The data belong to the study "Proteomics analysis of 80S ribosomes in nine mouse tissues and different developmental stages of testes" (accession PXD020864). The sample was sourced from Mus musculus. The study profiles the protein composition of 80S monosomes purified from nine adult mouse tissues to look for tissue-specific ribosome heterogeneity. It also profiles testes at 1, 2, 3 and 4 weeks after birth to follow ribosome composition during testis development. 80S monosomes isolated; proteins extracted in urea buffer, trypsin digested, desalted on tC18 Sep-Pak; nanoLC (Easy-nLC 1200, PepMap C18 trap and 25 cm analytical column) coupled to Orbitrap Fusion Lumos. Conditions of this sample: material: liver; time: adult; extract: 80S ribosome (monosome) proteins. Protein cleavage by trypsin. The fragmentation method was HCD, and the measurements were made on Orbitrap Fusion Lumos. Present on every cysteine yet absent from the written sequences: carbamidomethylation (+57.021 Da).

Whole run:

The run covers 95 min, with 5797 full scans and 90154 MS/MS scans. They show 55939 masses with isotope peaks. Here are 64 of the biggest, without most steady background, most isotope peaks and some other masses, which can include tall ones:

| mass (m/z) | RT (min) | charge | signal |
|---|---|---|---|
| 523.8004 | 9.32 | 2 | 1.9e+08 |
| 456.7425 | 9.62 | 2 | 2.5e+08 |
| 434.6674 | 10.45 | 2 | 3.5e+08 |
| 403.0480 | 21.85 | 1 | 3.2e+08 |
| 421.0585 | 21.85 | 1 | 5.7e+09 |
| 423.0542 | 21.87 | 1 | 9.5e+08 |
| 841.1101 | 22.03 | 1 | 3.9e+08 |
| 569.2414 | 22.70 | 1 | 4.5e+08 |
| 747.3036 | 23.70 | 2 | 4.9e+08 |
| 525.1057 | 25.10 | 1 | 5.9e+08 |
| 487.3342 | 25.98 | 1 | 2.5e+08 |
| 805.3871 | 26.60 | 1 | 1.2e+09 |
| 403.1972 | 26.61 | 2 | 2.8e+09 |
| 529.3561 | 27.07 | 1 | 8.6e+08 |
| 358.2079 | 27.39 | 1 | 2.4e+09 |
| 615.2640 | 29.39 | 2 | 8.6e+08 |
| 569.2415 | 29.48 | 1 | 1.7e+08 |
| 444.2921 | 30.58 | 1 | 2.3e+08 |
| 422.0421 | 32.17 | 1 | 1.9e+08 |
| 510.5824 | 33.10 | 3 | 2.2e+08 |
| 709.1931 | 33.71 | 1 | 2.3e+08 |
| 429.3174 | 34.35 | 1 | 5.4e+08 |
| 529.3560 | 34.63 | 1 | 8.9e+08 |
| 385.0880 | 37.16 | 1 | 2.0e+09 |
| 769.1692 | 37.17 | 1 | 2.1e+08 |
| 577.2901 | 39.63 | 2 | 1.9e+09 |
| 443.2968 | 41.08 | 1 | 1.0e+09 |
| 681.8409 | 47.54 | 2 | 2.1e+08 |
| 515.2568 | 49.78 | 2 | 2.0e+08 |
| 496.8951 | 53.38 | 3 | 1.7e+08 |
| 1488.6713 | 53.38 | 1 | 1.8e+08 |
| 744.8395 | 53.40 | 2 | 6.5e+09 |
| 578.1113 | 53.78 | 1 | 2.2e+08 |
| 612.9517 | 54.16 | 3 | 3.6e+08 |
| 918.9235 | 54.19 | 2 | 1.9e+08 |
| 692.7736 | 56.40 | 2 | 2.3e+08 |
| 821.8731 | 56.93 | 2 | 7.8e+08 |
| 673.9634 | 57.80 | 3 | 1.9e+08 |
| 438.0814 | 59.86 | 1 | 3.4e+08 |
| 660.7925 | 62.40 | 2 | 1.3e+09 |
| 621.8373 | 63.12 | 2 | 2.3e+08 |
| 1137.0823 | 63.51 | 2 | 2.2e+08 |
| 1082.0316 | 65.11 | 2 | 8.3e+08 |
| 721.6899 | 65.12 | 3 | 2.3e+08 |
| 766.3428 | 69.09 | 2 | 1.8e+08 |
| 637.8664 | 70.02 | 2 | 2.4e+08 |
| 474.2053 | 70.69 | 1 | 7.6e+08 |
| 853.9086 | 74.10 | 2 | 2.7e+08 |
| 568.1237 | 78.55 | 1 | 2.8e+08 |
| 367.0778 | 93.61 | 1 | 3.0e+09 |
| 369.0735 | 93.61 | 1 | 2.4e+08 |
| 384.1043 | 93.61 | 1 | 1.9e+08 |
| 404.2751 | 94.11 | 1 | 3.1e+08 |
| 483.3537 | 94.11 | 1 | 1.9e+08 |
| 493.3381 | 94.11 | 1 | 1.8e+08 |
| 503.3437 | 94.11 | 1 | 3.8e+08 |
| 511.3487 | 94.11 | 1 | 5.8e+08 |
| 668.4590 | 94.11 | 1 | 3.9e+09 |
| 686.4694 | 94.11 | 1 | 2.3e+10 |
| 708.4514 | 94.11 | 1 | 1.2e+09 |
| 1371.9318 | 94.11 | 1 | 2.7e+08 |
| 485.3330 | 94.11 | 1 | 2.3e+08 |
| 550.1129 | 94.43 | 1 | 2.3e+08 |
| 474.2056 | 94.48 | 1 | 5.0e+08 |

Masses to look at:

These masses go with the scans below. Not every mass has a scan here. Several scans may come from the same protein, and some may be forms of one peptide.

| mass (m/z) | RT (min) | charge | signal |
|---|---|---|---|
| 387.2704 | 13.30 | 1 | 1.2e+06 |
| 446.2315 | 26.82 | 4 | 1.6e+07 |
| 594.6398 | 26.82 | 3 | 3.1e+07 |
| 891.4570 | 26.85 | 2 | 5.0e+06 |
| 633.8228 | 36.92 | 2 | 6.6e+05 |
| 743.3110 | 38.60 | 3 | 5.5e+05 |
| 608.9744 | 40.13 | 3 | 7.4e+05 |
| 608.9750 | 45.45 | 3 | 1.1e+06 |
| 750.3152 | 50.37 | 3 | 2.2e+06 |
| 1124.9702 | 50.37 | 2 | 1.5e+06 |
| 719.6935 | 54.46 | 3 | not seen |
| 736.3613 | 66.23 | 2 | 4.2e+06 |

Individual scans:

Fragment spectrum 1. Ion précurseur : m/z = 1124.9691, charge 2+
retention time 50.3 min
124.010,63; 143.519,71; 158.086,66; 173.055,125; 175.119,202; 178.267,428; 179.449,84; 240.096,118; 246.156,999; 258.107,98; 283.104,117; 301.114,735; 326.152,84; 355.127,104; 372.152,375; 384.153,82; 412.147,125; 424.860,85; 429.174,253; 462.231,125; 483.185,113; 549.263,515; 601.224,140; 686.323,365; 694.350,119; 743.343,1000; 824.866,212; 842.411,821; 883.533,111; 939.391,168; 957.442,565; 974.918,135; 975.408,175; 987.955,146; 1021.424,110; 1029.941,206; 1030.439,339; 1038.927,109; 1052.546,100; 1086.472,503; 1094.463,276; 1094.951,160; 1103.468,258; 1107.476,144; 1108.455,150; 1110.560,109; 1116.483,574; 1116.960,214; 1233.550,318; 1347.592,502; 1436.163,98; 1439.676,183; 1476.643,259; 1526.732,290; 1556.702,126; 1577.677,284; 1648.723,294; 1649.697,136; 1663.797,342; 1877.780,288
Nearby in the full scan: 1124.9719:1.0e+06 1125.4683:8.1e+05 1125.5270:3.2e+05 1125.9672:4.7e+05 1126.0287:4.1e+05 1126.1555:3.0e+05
Leading candidate: [+43.0058]-EQAGGDATENFEDVGHSTDAR
Chance of being right: 90%
Competing matches: none found
Assigned peaks: 173.055 b1; 175.119 y1; 246.156 y2; 283.104 b2-H2O; 301.114 b2; 355.127 b3-NH3; 372.152 b3; 412.147 b4-NH3; 429.174 b4; 462.231 y4; 549.263 y5; 601.224 b6; 686.323 y6; 743.343 y7; 824.866 y15²⁺; 842.411 y8; 939.391 y18²⁺; 957.442 y9; 974.918 y19²⁺; 1029.941 y20-H2O²⁺; 1030.439 y20-NH3²⁺; 1086.472 y10; 1233.550 y11; 1347.592 y12; 1476.643 y13; 1577.677 y14; 1648.723 y15; 1877.780 y18

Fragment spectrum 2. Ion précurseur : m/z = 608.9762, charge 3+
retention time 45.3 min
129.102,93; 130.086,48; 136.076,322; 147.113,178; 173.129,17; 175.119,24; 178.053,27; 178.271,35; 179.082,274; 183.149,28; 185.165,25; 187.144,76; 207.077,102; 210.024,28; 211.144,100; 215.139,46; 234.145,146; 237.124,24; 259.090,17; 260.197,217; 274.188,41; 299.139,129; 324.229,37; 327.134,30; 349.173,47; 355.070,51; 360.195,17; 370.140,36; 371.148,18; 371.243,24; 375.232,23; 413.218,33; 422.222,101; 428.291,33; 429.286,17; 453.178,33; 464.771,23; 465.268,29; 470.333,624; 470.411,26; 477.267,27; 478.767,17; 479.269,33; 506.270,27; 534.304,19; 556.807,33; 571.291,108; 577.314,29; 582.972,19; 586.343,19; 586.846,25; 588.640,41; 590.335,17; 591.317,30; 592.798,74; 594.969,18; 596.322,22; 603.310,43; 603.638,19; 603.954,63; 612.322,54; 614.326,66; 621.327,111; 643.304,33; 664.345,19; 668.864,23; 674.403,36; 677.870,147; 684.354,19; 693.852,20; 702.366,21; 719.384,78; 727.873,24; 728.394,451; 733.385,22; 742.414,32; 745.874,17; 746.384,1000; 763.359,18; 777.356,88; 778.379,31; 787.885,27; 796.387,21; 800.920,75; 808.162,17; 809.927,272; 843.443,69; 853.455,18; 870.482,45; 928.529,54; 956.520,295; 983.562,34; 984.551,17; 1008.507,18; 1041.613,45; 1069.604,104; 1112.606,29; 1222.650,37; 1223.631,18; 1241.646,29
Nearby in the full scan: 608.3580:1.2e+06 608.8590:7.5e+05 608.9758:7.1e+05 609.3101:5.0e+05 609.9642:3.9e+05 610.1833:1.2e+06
Leading candidate: [+43.0058]-YYTLEEIQKHKDSK
Chance of being right: 85%
Competing matches: another sequence or form - 15%
Assigned peaks: 129.102 y1-H2O; 130.086 y1-NH3; 136.076 immonium Y; 147.113 y1; 179.082 a1; 207.077 b1; 234.145 y2; 349.173 y3; 370.140 b2; 453.178 b3-H2O; 477.267 y4; 556.807 y9²⁺; 612.322 y10-H2O²⁺; 614.326 y5; 621.327 y10²⁺; 668.864 y11-H2O²⁺; 677.870 y11²⁺; 719.384 y12-H2O²⁺; 728.394 y12²⁺; 742.414 y6; 787.885 b12-NH3²⁺; 796.387 b12²⁺; 800.920 y13-H2O²⁺; 809.927 y13²⁺; 853.455 y7-NH3; 870.482 y7; 983.562 y8; 1112.606 y9; 1223.631 y10-H2O; 1241.646 y10

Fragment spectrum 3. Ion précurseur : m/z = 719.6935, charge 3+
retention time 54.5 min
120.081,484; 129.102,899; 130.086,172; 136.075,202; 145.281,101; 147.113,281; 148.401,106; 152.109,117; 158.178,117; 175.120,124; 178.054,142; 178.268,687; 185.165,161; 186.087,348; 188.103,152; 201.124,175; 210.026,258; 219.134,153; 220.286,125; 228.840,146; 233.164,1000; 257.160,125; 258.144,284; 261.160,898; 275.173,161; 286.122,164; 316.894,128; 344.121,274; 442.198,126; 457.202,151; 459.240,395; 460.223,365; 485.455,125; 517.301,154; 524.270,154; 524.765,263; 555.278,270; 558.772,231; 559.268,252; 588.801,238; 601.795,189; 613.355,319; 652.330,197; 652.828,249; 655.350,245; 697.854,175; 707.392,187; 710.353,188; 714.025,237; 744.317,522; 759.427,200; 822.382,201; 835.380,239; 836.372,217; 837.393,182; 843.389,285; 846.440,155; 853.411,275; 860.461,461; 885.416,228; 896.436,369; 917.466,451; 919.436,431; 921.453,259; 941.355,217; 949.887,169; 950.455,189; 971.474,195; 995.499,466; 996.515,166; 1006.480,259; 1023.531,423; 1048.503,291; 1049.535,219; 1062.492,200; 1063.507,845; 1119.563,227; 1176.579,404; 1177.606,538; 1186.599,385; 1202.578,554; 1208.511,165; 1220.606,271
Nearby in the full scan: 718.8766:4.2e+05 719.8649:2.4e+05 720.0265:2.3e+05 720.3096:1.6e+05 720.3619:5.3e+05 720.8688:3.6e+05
Leading candidate: [+42.0106]-AGQSDKDVKYYTLEEIQK
Chance of being right: 99%
Competing matches: none found
Assigned peaks: 129.102 y1-H2O; 130.086 y1-NH3; 136.075 immonium Y; 147.113 y1; 257.160 y2-H2O; 258.144 y2-NH3; 275.173 y2; 517.301 y4; 558.772 b10-H2O²⁺; 559.268 b10-NH3²⁺; 707.392 y11²⁺; 714.025 precursor-NH3³⁺; 744.317 b7; 759.427 y6; 843.389 b8; 860.461 y7; 885.416 b15²⁺; 921.453 y15-NH3²⁺; 971.474 b9; 1023.531 y8; 1186.599 y9

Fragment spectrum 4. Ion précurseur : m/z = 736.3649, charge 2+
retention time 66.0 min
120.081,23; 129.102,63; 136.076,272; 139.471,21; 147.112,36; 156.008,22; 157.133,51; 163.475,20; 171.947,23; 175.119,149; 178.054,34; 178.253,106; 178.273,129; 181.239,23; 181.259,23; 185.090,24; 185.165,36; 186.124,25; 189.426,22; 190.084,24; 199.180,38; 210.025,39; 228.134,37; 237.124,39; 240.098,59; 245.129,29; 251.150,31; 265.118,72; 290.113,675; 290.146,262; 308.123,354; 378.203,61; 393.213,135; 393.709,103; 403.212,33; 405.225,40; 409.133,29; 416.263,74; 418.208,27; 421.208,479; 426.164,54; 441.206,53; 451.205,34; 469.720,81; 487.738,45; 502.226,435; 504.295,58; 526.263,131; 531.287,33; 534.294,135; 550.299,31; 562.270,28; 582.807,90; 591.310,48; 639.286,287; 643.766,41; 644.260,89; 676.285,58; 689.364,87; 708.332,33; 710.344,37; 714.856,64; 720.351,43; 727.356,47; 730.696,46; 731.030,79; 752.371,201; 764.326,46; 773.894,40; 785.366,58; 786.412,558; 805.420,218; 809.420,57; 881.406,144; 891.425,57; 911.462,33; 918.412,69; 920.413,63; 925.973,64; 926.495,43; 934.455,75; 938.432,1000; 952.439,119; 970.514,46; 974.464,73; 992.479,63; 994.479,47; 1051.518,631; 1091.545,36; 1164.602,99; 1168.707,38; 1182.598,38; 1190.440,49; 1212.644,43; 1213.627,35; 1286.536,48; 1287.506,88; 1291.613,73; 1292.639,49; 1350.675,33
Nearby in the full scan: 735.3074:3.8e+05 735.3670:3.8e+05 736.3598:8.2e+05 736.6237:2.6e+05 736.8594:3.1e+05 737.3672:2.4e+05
Leading candidate: [+43.0058]-TYIIGELHPDDR
Chance of being right: 90%
Competing matches: none found
Assigned peaks: 136.076 immonium Y; 175.119 y1; 251.150 internal-LH; 290.113 b2-H2O; 290.146 y2; 308.123 b2; 393.213 a3; 421.208 b3; 441.206 y7²⁺; 469.720 y8²⁺; 502.226 y4; 526.263 y9²⁺; 534.294 b4; 582.807 y10²⁺; 591.310 b5; 639.286 y5; 720.351 b6; 727.356 precursor-H2O²⁺; 752.371 y6; 881.406 y7; 920.413 y8-H2O; 938.432 y8; 1051.518 y9; 1164.602 y10

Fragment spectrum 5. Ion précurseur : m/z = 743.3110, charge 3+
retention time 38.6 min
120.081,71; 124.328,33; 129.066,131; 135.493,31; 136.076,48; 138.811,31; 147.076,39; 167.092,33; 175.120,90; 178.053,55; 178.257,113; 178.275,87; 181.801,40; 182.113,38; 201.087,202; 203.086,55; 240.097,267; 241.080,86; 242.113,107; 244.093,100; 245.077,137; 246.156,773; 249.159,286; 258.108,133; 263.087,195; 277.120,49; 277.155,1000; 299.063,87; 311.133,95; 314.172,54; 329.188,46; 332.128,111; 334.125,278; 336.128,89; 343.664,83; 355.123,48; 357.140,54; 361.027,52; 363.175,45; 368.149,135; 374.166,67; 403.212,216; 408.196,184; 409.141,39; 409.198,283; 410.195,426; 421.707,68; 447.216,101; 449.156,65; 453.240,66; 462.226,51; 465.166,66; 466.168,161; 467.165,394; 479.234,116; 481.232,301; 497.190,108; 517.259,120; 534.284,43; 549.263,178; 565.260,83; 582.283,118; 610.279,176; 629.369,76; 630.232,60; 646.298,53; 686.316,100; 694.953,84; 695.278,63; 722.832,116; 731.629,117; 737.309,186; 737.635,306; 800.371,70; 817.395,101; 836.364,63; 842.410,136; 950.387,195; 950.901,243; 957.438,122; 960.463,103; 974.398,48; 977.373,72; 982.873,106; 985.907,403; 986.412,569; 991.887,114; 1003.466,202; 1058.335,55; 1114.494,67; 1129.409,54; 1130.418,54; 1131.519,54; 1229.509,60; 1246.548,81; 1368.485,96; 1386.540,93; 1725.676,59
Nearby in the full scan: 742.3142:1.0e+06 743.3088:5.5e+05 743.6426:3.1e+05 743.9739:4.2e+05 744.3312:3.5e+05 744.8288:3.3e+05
Leading candidate: EQAGGDATENFEDVGHSTDAR + a sodium ion in place of a proton (+21.982 Da) (site open)
Chance of being right: 40%
Competing matches: another sequence or form - 60%
Assigned peaks: 120.081 immonium F; 175.120 y1; 240.097 b2-H2O; 241.080 b2-NH3; 246.156 y2; 258.108 b2; 311.133 b3-H2O; 343.664 y6²⁺; 421.707 y8²⁺; 462.226 y4; 549.263 y5; 686.316 y6; 737.309 precursor-H2O³⁺; 737.635 precursor-NH3³⁺; 842.410 y8; 950.387 y18²⁺; 957.438 y9; 982.873 b19-H2O²⁺; 985.907 y19²⁺; 986.412 y19²⁺+i; 991.887 b19²⁺; 1368.485 b13-H2O

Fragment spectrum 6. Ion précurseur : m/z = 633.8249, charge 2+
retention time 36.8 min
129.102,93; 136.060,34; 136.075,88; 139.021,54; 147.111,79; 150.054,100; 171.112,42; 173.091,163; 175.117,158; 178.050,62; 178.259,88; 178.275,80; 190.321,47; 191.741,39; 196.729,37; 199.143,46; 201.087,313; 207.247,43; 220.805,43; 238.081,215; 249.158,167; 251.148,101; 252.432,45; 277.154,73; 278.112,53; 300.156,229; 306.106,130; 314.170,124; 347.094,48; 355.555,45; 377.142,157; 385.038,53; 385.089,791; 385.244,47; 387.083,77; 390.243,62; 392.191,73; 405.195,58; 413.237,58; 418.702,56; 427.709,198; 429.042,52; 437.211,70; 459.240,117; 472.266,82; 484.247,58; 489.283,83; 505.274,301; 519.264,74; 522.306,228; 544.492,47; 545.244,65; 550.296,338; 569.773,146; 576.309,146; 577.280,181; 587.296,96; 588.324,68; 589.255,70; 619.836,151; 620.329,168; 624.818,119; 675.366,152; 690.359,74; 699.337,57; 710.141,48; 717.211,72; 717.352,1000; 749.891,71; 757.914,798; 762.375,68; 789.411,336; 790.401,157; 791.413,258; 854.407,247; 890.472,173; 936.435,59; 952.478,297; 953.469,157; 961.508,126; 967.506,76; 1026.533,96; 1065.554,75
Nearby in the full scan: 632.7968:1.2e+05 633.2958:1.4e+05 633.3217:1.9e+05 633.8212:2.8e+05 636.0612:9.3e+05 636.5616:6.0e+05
Leading candidate: IGELHPDDRSK
Chance of being right: 99%
Competing matches: none found
Assigned peaks: 129.102 y1-H2O; 147.111 y1; 171.112 b2; 300.156 b3; 385.244 a4; 390.243 y3; 413.237 b4; 418.702 y7-H2O²⁺; 427.709 y7²⁺; 437.211 internal-GELH; 484.247 y8²⁺; 505.274 y4; 550.296 b5; 577.280 y10²⁺; 624.818 precursor-H2O²⁺; 699.337 y6-H2O; 717.352 y6; 762.375 b7; 854.407 y7; 967.506 y8

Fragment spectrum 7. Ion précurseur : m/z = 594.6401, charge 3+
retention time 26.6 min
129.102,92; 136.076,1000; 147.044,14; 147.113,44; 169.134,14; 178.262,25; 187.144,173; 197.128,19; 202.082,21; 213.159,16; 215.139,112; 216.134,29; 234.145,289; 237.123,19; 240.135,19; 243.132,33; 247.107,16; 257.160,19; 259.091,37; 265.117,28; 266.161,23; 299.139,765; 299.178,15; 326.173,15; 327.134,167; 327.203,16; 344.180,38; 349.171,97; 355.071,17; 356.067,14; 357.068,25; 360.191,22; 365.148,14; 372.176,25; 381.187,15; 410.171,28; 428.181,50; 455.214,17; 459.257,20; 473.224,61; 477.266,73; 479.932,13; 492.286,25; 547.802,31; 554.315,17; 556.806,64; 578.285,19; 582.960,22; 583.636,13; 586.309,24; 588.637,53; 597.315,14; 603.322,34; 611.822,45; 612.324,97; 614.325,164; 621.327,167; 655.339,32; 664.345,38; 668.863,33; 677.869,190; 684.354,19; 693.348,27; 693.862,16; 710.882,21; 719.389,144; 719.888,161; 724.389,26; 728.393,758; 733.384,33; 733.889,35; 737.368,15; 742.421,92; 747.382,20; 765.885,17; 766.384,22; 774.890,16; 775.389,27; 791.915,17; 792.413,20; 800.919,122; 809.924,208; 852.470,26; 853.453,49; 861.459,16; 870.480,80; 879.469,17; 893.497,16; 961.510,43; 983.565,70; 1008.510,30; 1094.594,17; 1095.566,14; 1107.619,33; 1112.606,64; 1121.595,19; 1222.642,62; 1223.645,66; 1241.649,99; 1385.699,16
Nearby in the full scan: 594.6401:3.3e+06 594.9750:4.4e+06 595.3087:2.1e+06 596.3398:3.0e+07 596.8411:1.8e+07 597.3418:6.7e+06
Relative to scan 2, the neutral mass is about 43.01 Da lighter. Shared peaks include that scan's y8, y9, y9²⁺, y10, y10²⁺, y11²⁺, y12²⁺ and y13²⁺. Moved by the same mass, divided by the ion's charge: scan 2's b2 to 327.134, b12²⁺ to 774.890.
Leading candidate: YYTLEEIQKHKDSK
Chance of being right: 99%
Competing matches: none found
Assigned peaks: 129.102 y1-H2O; 136.076 immonium Y; 147.113 y1; 187.144 internal-TL-CO; 197.128 internal-TL-H2O; 215.139 internal-TL; 216.134 y2-H2O; 234.145 y2; 237.123 internal-YT-CO; 243.132 internal-LE; 247.107 internal-YT-H2O; 257.160 internal-QK; 259.091 internal-EE; 265.117 internal-YT; 266.161 internal-KH; 299.139 a2; 326.173 internal-TLE-H2O; 327.134 b2; 344.180 internal-TLE; 349.171 y3; 372.176 internal-LEE; 381.187 internal-HKD; 410.171 b3-H2O; 428.181 b3; 459.257 y4-H2O; 473.224 internal-TLEE; 477.266 y4; 492.286 y8²⁺; 547.802 y9-H2O²⁺; 556.806 y9²⁺; 588.637 precursor-H2O³⁺; 612.324 y10-H2O²⁺; 614.325 y5; 621.327 y10²⁺; 668.863 y11-H2O²⁺; 677.869 y11²⁺; 719.389 y12-H2O²⁺; 719.888 y12-H2O²⁺+i; 728.393 y12²⁺; 742.421 y6; 765.885 b12-H2O²⁺; 766.384 b12-H2O²⁺+i; 774.890 b12²⁺; 775.389 b12²⁺+i; 800.919 y13-H2O²⁺; 809.924 y13²⁺; 852.470 y7-H2O; 853.453 y7-NH3; 870.480 y7; 983.565 y8; 1094.594 y9-H2O; 1112.606 y9; 1223.645 y10-H2O; 1241.649 y10

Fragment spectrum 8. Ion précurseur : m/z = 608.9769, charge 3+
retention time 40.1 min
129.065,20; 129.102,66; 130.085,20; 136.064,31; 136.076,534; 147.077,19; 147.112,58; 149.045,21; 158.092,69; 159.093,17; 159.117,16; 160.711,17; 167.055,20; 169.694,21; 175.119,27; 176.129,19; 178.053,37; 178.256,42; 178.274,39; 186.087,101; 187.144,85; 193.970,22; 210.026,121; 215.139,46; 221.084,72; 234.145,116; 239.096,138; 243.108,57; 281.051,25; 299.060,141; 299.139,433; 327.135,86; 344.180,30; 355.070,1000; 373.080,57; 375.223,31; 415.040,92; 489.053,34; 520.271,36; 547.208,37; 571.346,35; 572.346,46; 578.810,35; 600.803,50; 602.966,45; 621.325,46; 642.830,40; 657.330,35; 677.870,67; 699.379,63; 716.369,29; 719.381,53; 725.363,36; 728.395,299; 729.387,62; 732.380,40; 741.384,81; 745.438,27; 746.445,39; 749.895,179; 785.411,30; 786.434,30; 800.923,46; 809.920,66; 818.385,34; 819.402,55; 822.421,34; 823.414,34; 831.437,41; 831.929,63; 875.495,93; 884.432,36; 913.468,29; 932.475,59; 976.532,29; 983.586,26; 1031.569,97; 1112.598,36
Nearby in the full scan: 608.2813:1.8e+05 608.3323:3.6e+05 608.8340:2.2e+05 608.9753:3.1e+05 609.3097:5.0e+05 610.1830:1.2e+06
Against scan 7, this peptide measures about 43.01 Da heavier. Shared peaks include that scan's b2, y1 and y2. Shifted by that mass, divided by the ion's charge: scan 7's y4 to 520.271, y5 to 657.330, y10²⁺ to 642.830, y11²⁺ to 699.379, y12²⁺ to 749.895.
Leading candidate: YYTLEEIQKHK[+43.0058]DSK
Chance of being right: 85%
Competing matches: another sequence or form - 15%
Assigned peaks: 129.102 y1-H2O; 130.085 y1-NH3; 136.076 immonium Y; 147.112 y1; 234.145 y2; 299.139 a2; 327.135 b2; 344.180 internal-TLE; 520.271 y4; 602.966 precursor-H2O³⁺; 642.830 y10²⁺; 657.330 y5; 699.379 y11²⁺; 741.384 y12-NH3²⁺; 749.895 y12²⁺; 822.421 y13-H2O²⁺

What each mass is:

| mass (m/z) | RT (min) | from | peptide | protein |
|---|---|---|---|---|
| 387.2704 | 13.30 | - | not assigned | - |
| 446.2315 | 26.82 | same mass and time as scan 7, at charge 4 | YYTLEEIQKHKDSK | Cyb5a |
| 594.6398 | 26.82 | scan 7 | YYTLEEIQKHKDSK | Cyb5a |
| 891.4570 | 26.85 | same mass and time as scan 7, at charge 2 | YYTLEEIQKHKDSK | Cyb5a |
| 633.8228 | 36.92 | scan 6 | IGELHPDDRSK | Cyb5a |
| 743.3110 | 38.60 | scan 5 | EQAGGDATENFEDVGHSTDAR, carrying a sodium ion in place of a proton (+21.982 Da) at an undetermined site (only a guess) | Cyb5a, if the peptide is right |
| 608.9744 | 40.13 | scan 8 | YYTLEEIQKHK[+43.0058]DSK | Cyb5a |
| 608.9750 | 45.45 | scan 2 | [+43.0058]-YYTLEEIQKHKDSK | Cyb5a |
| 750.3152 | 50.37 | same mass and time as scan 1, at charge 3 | [+43.0058]-EQAGGDATENFEDVGHSTDAR | Cyb5a |
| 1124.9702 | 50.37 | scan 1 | [+43.0058]-EQAGGDATENFEDVGHSTDAR | Cyb5a |
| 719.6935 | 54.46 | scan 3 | [+42.0106]-AGQSDKDVKYYTLEEIQK | Cyb5a |
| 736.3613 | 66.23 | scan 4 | [+43.0058]-TYIIGELHPDDR | Cyb5a |

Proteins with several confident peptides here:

- Scans 1, 2, 3, 4, 6, 7 and 8: 5 peptides of Cytochrome b5 (Cyb5a, P56395). These scans cover residues 2-24, 53-73 and 78-91 of its 134 residues. Scan 5 may belong here too.